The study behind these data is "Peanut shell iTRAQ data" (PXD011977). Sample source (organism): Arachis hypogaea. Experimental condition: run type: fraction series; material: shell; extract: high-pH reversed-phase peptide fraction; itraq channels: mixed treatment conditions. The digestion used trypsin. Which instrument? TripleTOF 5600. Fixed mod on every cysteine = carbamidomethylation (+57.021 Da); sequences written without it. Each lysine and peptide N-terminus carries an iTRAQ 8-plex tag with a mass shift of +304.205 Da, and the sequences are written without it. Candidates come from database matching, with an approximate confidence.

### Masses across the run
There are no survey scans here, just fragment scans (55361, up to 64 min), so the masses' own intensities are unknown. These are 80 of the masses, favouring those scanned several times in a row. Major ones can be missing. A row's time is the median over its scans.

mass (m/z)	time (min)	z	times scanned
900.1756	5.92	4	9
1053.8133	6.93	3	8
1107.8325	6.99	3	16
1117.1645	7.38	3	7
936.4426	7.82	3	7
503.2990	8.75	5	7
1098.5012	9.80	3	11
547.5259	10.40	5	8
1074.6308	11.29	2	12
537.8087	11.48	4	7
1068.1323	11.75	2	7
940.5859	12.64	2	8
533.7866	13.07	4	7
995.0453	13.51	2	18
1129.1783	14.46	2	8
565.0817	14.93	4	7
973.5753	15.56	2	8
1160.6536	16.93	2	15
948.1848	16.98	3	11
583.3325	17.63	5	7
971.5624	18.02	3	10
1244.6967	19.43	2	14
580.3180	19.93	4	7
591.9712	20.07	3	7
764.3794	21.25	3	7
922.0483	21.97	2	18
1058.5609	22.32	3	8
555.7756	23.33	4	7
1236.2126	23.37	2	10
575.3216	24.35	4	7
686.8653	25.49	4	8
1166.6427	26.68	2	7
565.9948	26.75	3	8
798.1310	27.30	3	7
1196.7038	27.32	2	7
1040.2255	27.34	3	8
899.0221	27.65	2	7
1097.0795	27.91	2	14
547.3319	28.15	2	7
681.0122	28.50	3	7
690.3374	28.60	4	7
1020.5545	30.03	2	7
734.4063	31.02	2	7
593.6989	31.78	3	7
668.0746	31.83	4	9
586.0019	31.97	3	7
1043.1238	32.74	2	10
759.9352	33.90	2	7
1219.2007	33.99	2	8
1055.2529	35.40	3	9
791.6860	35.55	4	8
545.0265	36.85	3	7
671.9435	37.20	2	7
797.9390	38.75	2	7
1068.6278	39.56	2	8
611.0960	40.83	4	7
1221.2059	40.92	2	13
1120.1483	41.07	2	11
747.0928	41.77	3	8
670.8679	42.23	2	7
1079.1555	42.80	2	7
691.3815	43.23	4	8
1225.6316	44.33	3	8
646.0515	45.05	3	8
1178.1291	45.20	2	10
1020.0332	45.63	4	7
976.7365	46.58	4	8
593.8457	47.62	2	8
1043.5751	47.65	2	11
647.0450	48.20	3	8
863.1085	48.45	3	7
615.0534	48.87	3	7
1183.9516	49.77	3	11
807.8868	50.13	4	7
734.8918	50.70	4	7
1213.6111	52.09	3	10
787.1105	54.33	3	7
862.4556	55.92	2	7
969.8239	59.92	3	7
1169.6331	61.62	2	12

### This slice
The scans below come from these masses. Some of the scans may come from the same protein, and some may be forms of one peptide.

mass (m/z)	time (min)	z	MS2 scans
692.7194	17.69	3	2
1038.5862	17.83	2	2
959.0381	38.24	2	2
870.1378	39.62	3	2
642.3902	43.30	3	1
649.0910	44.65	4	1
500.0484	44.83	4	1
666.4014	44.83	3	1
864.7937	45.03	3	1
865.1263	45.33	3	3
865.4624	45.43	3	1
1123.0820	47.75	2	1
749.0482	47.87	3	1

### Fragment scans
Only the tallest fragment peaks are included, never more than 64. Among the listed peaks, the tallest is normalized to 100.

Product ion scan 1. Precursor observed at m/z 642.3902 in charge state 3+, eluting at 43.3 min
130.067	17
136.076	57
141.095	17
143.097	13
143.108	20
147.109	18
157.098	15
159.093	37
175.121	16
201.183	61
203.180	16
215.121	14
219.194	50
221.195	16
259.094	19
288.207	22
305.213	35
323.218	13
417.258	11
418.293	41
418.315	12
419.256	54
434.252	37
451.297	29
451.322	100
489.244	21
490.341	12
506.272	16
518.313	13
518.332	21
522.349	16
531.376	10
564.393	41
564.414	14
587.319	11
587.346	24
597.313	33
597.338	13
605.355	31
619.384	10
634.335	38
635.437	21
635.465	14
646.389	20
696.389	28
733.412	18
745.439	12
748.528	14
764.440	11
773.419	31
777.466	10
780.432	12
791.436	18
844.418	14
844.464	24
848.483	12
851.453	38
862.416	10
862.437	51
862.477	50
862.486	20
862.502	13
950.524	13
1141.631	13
Peaks accounted for:
m/z 451.322: y1 +K
m/z 564.393: y2 +L
m/z 635.437: y3 +A
m/z 748.528: y4 +L
m/z 419.256: b1 +N
m/z 518.332: b2 +V
m/z 605.355: b3 +S
m/z 791.436: b4 +W
m/z 862.477: b5 +A
m/z 745.439: y11-NH3(2+)
m/z 587.346: b3-H2O
m/z 773.419: b4-H2O
m/z 844.464: b5-H2O
m/z 159.093: imm W
m/z 305.213: whole tag
Sequences that fit:
- NVSWAITTLALK (prob. 98%)
Likely interfering peptide: ILDMASEDLGAPAYR/3 at m/z 642.67, with y1 175.121, y4 506.272, y6 634.335, b5 848.483, y8 862.437

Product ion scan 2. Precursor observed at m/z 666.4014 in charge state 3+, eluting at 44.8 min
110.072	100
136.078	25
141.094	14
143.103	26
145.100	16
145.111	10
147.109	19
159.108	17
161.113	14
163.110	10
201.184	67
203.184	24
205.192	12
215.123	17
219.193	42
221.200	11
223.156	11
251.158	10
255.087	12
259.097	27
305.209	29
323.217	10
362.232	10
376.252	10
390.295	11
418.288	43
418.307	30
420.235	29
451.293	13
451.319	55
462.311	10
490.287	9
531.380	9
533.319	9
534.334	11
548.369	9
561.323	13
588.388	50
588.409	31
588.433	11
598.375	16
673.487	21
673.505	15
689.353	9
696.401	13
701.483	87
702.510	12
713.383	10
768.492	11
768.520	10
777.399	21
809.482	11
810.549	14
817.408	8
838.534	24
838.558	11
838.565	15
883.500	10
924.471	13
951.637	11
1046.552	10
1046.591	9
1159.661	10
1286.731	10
Peaks accounted for:
m/z 451.319: y1 +K
m/z 598.375: y2 +F
m/z 768.492: y4 +GL
m/z 1046.591: y6 +YD
m/z 1159.661: y7 +L
m/z 531.380: b2 +LI
m/z 588.409: b3 +G
m/z 701.483: b4 +L
m/z 838.534: b5 +H
m/z 951.637: b6 +L
m/z 1286.731: b9 +YDG
m/z 696.401: y9-H2O(2+)
m/z 390.295: a1
m/z 673.487: a4
m/z 810.549: a5
m/z 110.072: imm H
m/z 136.078: imm Y
Sequences that fit:
- LIGLHLYDGLFK (prob. 99%)

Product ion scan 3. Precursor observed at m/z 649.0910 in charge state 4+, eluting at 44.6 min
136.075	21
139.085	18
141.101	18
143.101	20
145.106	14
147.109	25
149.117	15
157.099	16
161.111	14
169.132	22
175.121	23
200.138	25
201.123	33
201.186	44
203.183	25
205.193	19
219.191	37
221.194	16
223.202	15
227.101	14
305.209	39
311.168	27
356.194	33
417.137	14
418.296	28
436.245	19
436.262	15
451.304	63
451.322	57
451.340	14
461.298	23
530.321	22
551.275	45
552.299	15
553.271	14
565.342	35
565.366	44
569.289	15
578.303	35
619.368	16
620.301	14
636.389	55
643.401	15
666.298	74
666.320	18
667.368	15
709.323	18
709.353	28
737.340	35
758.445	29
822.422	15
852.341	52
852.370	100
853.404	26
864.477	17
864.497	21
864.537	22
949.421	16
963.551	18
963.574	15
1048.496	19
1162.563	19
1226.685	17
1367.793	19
Peaks accounted for:
m/z 451.322: y1 +K
m/z 565.366: y2 +N
m/z 636.389: y3 +A
m/z 864.497: y5 +DI
m/z 963.574: y6 +V
m/z 436.245: b1 +M
m/z 551.275: b2 +D
m/z 666.298: b3 +N[+0.9840]
m/z 737.340: b4 +A
m/z 852.370: b5 +D
m/z 949.421: b6 +P
m/z 1048.496: b7 +V
m/z 619.368: y3-NH3
m/z 530.321: y7-NH3(2+)
m/z 311.168: internal PVN
m/z 356.194: internal NLQ
m/z 305.209: whole tag
Sequences that fit:
- MDN[+0.9840]ADPVNLQNLVDIANK (prob. 99%)

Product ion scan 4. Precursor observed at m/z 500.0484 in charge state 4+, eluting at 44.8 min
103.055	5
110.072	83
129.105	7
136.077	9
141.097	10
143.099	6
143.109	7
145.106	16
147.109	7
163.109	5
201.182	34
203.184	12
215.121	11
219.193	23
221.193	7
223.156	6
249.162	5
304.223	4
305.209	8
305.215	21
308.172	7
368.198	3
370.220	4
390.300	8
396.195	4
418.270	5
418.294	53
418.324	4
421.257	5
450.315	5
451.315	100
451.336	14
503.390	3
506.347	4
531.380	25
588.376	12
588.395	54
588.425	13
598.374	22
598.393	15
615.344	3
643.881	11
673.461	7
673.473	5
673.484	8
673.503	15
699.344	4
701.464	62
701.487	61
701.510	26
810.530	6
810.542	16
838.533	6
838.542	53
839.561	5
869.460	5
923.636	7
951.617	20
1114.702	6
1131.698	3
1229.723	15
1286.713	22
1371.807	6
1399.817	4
The same neutral mass as scan 2, at another charge and at about the same time. The peaks in common include that scan's b2, b3, b4, b5, b6 and y1.
Peaks accounted for:
m/z 451.315: y1 +K
m/z 598.393: y2 +F
m/z 418.294: b1 +L
m/z 531.380: b2 +I
m/z 588.395: b3 +G
m/z 701.487: b4 +L
m/z 838.542: b5 +H
m/z 951.617: b6 +L
m/z 1114.702: b7 +Y
m/z 1229.723: b8 +D
m/z 643.881: b9(2+) +G
m/z 1399.817: b10 +L
m/z 390.300: a1
m/z 503.390: a2
m/z 810.542: a5
m/z 923.636: a6
m/z 308.172: internal GLH
m/z 421.257: internal IGLH
m/z 110.072: imm H
m/z 136.077: imm Y
m/z 305.209: whole tag
Sequences that fit:
- LIGLHLYDGLFK (prob. 99%)

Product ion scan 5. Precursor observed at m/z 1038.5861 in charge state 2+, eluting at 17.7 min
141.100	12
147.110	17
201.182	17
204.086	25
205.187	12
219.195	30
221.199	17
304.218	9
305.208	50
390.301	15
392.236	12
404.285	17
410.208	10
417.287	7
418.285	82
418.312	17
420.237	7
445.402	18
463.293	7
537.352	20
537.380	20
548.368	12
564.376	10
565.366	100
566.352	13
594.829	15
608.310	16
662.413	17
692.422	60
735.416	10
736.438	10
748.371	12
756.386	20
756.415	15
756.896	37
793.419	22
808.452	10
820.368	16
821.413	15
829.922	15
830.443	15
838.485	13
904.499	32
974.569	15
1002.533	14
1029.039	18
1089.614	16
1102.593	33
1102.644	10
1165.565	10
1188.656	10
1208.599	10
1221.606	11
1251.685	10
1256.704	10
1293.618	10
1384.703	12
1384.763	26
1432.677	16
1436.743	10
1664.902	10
Peaks accounted for:
m/z 548.368: y2 +PK
m/z 692.422: y4 +SG
m/z 904.499: y6 +PN[+0.9840]
m/z 1102.593: y8 +PT
m/z 756.415: y12(2+)
m/z 829.922: y13(2+) +F
m/z 565.366: b2 +IF
m/z 662.413: b3 +P
m/z 974.569: b6 +PNT
m/z 1384.763: b10
m/z 821.413: y13-NH3(2+)
m/z 1251.685: b9-H2O
m/z 390.301: a1
m/z 537.380: a2
Sequences that fit:
- IFPPNTPTPN[+0.9840]SGPK (prob. 99%)

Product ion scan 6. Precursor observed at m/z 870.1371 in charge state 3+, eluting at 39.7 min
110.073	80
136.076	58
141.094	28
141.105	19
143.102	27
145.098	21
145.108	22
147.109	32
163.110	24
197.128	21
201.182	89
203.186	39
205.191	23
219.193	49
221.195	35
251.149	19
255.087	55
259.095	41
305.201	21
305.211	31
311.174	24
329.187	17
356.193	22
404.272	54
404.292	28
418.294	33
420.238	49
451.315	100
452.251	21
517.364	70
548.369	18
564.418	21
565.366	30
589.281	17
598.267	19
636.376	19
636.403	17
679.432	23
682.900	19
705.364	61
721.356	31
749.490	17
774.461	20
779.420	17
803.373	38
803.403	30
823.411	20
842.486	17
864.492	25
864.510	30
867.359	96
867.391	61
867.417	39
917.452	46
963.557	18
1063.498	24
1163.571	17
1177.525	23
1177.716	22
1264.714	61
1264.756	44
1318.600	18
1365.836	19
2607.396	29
Compared with scan 3, this peptide measures about 15.05 Da heavier. Shared peaks include scan 3's y1, y2, y3 and y5.
Peaks accounted for:
m/z 451.315: y1 +K
m/z 565.366: y2 +N
m/z 636.403: y3 +A
m/z 749.490: y4 +I
m/z 864.510: y5 +D
m/z 452.251: b1 +M[+15.9949]
m/z 867.391: b5
m/z 1063.498: b7 +PV
Sequences that fit:
- M[+15.9949]DNADPVNLQNLVDIANK (prob. 99%)

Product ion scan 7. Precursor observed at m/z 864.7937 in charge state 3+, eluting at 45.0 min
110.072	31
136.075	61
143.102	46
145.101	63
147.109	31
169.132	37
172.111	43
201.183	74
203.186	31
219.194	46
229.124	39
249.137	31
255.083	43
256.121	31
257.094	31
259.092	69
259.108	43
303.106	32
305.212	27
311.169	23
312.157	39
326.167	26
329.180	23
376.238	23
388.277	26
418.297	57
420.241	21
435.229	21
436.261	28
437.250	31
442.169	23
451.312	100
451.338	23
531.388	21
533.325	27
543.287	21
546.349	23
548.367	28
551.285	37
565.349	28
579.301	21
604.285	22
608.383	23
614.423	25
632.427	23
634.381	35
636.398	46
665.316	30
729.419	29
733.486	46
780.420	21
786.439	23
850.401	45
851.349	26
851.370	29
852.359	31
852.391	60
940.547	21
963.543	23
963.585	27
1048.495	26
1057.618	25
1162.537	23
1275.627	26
Relative to scan 3, this peptide measures about 0.98 Da lighter. The peaks in common include scan 3's b2, y1, y3 and y6. Moved by the same mass: scan 3's b3 to 665.316.
Peaks accounted for:
m/z 451.312: y1 +K
m/z 636.398: y3 +AN
m/z 963.585: y6 +VDI
m/z 436.261: b1 +M
m/z 551.285: b2 +D
m/z 665.316: b3 +N
m/z 851.370: b5 +AD
m/z 305.212: whole tag
Sequences that fit:
- MDNADPVNLQNLVDIANK (prob. 60%)
- LLTTPNNDFDADQLMFK as its M+1 isotope (prob. 10%)
More than one peptide fits the precursor and some of the fragments.

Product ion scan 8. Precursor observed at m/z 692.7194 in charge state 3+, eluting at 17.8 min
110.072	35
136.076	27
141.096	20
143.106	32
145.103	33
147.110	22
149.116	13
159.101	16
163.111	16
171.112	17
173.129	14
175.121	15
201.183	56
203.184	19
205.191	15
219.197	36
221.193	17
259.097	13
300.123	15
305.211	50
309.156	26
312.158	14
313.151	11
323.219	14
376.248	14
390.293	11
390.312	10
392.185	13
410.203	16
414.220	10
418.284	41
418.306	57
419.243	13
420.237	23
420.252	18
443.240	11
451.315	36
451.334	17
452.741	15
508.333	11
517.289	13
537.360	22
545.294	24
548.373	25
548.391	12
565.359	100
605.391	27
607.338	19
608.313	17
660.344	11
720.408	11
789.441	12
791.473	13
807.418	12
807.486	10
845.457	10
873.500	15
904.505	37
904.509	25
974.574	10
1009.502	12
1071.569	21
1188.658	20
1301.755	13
The same neutral mass as scan 5, at another charge and at about the same time. Shared peaks include that scan's b2, b6, y2 and y6.
Peaks accounted for:
m/z 451.315: y1 +K
m/z 548.373: y2 +P
m/z 605.391: y3 +G
m/z 904.505: y6 +PN[+0.9840]S
m/z 565.359: b2 +IF
m/z 873.500: b5 +PPN
m/z 974.574: b6 +T
m/z 789.441: y5-H2O
m/z 537.360: a2
m/z 309.156: internal PPN
m/z 313.151: internal PNT
m/z 410.203: internal PPNT
m/z 305.211: whole tag
Sequences that fit:
- IFPPNTPTPN[+0.9840]SGPK (prob. 90%)

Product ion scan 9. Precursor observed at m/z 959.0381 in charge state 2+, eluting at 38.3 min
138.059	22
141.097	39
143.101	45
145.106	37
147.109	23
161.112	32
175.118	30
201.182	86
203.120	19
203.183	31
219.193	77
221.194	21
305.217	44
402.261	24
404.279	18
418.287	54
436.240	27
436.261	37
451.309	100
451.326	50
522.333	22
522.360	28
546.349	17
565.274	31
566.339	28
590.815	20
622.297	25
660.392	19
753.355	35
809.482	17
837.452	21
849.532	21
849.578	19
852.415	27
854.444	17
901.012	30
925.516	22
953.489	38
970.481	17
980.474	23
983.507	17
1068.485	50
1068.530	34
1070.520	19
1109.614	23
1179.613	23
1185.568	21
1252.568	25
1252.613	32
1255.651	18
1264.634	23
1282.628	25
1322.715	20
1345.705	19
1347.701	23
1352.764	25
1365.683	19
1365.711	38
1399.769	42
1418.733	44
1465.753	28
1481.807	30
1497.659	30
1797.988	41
Peaks accounted for:
m/z 451.326: y1 +K
m/z 522.360: y2 +A
m/z 849.578: y5 +LTL
m/z 1352.764: y10
m/z 1481.807: y11 +E
m/z 436.261: b1 +M
m/z 753.355: b4 +EGM
m/z 852.415: b5 +V
m/z 953.489: b6 +T
m/z 1068.485: b7 +D
m/z 1282.628: b9 +LT
m/z 1264.634: b9-H2O
Sequences that fit:
- MEGMVTDLTLAK (prob. 99%)

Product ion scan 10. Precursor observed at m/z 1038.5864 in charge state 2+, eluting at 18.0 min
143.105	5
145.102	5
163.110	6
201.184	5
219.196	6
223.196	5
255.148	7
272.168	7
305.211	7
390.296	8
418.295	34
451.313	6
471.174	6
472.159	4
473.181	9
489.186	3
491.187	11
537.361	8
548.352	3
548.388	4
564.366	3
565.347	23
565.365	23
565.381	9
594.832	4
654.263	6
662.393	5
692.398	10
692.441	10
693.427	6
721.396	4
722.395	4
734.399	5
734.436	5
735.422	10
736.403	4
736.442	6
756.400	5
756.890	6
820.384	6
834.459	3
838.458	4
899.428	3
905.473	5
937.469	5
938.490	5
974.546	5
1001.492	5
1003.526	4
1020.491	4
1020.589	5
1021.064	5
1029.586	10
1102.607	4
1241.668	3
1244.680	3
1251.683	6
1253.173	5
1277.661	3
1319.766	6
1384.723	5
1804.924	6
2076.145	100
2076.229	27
Peaks accounted for:
m/z 451.313: y1 +K
m/z 1102.607: y8
m/z 756.400: y12(2+)
m/z 418.295: b1 +I
m/z 565.365: b2 +F
m/z 974.546: b6
m/z 1384.723: b10
m/z 1251.683: b9-H2O
m/z 390.296: a1
m/z 537.361: a2
m/z 1029.586: precursor-H2O(2+)
m/z 2076.145: precursor
m/z 305.211: whole tag
Sequences that fit:
- IFPPNTPTPN[+0.9840]SGPK (prob. 40%)

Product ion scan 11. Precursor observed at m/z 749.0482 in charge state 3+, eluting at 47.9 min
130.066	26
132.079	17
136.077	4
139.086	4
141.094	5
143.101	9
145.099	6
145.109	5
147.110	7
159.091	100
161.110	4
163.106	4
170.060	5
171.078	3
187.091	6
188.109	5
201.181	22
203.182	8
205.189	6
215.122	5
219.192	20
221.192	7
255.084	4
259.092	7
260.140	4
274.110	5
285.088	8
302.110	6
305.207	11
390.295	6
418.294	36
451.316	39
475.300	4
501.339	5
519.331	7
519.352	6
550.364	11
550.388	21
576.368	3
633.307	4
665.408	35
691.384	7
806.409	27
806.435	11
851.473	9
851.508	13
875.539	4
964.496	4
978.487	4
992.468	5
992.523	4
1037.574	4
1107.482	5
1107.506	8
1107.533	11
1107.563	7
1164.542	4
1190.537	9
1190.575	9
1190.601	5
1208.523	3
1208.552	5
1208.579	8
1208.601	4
Peaks accounted for:
m/z 451.316: y1 +K
m/z 550.388: y2 +V
m/z 665.408: y3 +D
m/z 851.508: y4 +W
m/z 1037.574: y5 +W
m/z 418.294: b1 +I
m/z 519.352: b2 +T
m/z 576.368: b3 +G
m/z 691.384: b4 +D
m/z 806.409: b5 +D
m/z 1107.533: b7 +WD
m/z 1208.579: b8 +T
m/z 501.339: b2-H2O
m/z 1190.575: b8-H2O
m/z 390.295: a1
m/z 159.091: imm W
Sequences that fit:
- ITGDDWDTWWDVK (prob. 99%)

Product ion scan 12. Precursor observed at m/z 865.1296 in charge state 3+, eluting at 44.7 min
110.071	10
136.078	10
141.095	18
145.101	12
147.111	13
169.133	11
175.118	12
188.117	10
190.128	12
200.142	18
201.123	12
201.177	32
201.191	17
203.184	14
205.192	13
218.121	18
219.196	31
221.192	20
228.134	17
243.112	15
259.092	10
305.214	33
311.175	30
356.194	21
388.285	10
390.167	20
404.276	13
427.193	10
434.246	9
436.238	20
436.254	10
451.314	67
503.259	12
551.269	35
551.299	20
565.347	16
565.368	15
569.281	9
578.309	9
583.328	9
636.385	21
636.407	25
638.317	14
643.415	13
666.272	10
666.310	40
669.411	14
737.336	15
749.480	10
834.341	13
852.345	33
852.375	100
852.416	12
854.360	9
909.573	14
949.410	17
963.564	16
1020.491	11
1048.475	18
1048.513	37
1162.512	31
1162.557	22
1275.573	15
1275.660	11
Same neutral mass as scan 3, in a different charge state and at about the same time. Shared peaks include scan 3's b3, b4, b5, b6, b7, y1, y2 and y6.
Peaks accounted for:
m/z 451.314: y1 +K
m/z 565.368: y2 +N
m/z 636.407: y3 +A
m/z 749.480: y4 +I
m/z 963.564: y6 +VD
m/z 436.254: b1 +M
m/z 551.269: b2 +D
m/z 666.310: b3 +N[+0.9840]
m/z 737.336: b4 +A
m/z 852.375: b5 +D
m/z 949.410: b6 +P
m/z 1048.475: b7 +V
m/z 1162.557: b8 +N
m/z 638.317: a3
m/z 1020.491: a7
m/z 356.194: internal NLQ
m/z 305.214: whole tag
Sequences that fit:
- MDN[+0.9840]ADPVNLQNLVDIANK (prob. 99%)

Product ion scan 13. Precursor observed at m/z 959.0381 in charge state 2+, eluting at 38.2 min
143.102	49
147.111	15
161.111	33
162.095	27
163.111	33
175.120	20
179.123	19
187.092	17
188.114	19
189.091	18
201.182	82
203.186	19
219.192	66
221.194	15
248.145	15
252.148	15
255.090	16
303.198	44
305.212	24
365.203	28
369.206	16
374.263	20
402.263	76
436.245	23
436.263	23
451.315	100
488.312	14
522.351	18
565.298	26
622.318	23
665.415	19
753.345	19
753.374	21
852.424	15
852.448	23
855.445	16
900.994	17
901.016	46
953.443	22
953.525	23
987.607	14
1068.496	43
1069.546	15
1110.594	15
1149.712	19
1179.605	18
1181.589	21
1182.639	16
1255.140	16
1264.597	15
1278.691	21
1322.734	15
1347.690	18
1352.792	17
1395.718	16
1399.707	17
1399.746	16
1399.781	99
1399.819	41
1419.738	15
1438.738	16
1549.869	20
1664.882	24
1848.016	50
The same precursor as scan 9 and at about the same time. The peaks in common include scan 9's b4, b5, b7, y1, y2 and y10.
Peaks accounted for:
m/z 451.315: y1 +K
m/z 522.351: y2 +A
m/z 1352.792: y10
m/z 436.245: b1 +M
m/z 565.298: b2 +E
m/z 622.318: b3 +G
m/z 753.345: b4 +M
m/z 852.424: b5 +V
m/z 1068.496: b7 +TD
m/z 1181.589: b8 +L
m/z 1395.718: b10 +TL
m/z 1264.597: b9-H2O
m/z 305.212: whole tag
Sequences that fit:
- MEGMVTDLTLAK (prob. 99%)

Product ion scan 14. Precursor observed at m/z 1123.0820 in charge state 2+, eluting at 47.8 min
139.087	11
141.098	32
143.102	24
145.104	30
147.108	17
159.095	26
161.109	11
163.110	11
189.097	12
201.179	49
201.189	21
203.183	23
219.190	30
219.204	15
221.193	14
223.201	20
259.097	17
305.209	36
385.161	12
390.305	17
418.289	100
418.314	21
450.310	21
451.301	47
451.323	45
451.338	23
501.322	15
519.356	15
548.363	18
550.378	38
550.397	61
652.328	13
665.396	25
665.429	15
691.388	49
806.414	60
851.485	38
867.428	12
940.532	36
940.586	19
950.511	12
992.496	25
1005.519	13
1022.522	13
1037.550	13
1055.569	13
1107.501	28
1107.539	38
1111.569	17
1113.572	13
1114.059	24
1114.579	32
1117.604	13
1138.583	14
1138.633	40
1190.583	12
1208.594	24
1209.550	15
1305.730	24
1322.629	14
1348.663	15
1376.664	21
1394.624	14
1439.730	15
The same neutral mass as scan 11, in a different charge state and at about the same time. The peaks in common include that scan's b1, b4, b5, b7, b8, y1 and y2.
Peaks accounted for:
m/z 451.323: y1 +K
m/z 550.378: y2 +V
m/z 851.485: y4 +WD
m/z 1138.633: y6 +TW
m/z 1439.730: y8 +WD
m/z 418.289: b1 +I
m/z 691.388: b4 +TGD
m/z 806.414: b5 +D
m/z 992.496: b6 +W
m/z 1107.539: b7 +D
m/z 1208.594: b8 +T
m/z 1190.583: b8-H2O
m/z 1376.664: b9-H2O
m/z 390.305: a1
m/z 548.363: a3
m/z 1114.059: precursor-H2O(2+)
m/z 1114.579: precursor-NH3(2+)
m/z 305.209: whole tag
Sequences that fit:
- ITGDDWDTWWDVK (prob. 99%)

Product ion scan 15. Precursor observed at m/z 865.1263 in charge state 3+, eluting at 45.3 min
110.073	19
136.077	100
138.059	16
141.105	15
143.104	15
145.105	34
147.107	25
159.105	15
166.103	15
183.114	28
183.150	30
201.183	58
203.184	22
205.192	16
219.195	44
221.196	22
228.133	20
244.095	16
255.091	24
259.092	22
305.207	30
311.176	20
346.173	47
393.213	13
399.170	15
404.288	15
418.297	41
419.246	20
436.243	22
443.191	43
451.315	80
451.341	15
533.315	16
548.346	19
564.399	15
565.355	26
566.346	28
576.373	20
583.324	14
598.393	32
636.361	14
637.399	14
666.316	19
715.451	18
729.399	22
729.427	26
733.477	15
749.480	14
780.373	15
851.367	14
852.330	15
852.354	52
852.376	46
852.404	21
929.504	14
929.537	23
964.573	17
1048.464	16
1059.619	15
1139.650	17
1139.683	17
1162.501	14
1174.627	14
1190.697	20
The same precursor as scan 12. Shared peaks include scan 12's b3, b5, y1, y2 and y4.
Peaks accounted for:
m/z 451.315: y1 +K
m/z 565.355: y2 +N
m/z 749.480: y4 +IA
m/z 1190.697: y8
m/z 666.316: b3 +MDN[+0.9840]
m/z 852.376: b5 +AD
m/z 1059.619: y7-NH3
Sequences that fit:
- MDN[+0.9840]ADPVNLQNLVDIANK (prob. 55%)

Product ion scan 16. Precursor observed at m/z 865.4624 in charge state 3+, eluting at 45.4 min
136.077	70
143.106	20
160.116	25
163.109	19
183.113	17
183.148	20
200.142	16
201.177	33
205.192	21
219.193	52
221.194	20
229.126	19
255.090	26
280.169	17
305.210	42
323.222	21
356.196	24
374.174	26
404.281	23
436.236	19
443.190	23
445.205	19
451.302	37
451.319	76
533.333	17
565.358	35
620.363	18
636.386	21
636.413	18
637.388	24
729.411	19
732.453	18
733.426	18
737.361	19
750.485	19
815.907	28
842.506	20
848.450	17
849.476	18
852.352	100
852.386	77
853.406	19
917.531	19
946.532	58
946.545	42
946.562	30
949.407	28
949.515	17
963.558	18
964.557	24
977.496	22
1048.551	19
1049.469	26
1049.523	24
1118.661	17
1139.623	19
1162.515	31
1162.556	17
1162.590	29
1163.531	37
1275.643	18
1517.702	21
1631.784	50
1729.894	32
Compared with scan 12, this peptide measures about 1.00 Da heavier. Recurring here: scan 12's b5, b6 and y1. Moved by the same mass: scan 12's y6 to 964.557.
Peaks accounted for:
m/z 451.319: y1 +K
m/z 637.388: y3 +AN[+0.9840]
m/z 964.557: y6 +VDI
m/z 852.386: b5
m/z 949.407: b6 +P
m/z 1162.515: b8 +VN
m/z 1275.643: b9 +L
m/z 1517.702: b11 +QN
m/z 1729.894: b13 +LV
m/z 620.363: y3-NH3
m/z 732.453: y4-H2O
m/z 733.426: y4-NH3
m/z 946.545: y6-H2O
m/z 356.196: internal NLQ
Sequences that fit:
- MDN[+0.9840]ADPVNLQNLVDIAN[+0.9840]K (prob. 80%)
- MDN[+0.9840]ADPVNLQNLVDIANK as its M+1 isotope (prob. 5%)
Either deamidation, or the instrument picked a heavier isotope.

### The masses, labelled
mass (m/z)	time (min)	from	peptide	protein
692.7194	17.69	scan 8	IFPPNTPTPN[+0.9840]SGPK	Patatin (A0A444WVN5)
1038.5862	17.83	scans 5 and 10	IFPPNTPTPN[+0.9840]SGPK	Patatin (A0A444WVN5)
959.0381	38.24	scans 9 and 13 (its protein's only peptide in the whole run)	MEGMVTDLTLAK	Cullin-1 (A0A445AWW2) (rests on one peptide)
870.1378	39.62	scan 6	M[+15.9949]DNADPVNLQNLVDIANK	Patatin (A0A444WVN5)
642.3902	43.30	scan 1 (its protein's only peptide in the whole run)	NVSWAITTLALK	START domain-containing protein (A0A445AVS1) (rests on one peptide)
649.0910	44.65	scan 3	MDN[+0.9840]ADPVNLQNLVDIANK	Patatin (A0A444WVN5)
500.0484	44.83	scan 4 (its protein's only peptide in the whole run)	LIGLHLYDGLFK	DNA damage-binding protein 1 (A0A445DUK9) (rests on one peptide)
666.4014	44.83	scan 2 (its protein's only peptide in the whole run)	LIGLHLYDGLFK	DNA damage-binding protein 1 (A0A445DUK9) (rests on one peptide)
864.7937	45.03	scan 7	MDNADPVNLQNLVDIANK (uncertain)	Patatin (A0A444WVN5), if the peptide is right
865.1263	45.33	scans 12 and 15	MDN[+0.9840]ADPVNLQNLVDIANK	Patatin (A0A444WVN5)
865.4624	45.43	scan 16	MDN[+0.9840]ADPVNLQNLVDIAN[+0.9840]K (uncertain)	Patatin (A0A444WVN5)
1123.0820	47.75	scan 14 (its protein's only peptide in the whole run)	ITGDDWDTWWDVK	Alpha-galactosidase (A0A444X0K5) (rests on one peptide)
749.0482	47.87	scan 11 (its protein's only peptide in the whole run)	ITGDDWDTWWDVK	Alpha-galactosidase (A0A444X0K5) (rests on one peptide)

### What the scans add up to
- Scans 3, 5, 6, 8, 12 and 16: 2 peptides of Patatin (Ahy_Scaffold1g107416, A0A444WVN5). These scans cover residues 105-118 and 337-354 of its 406 residues. Scans 7, 10 and 15 may belong here too.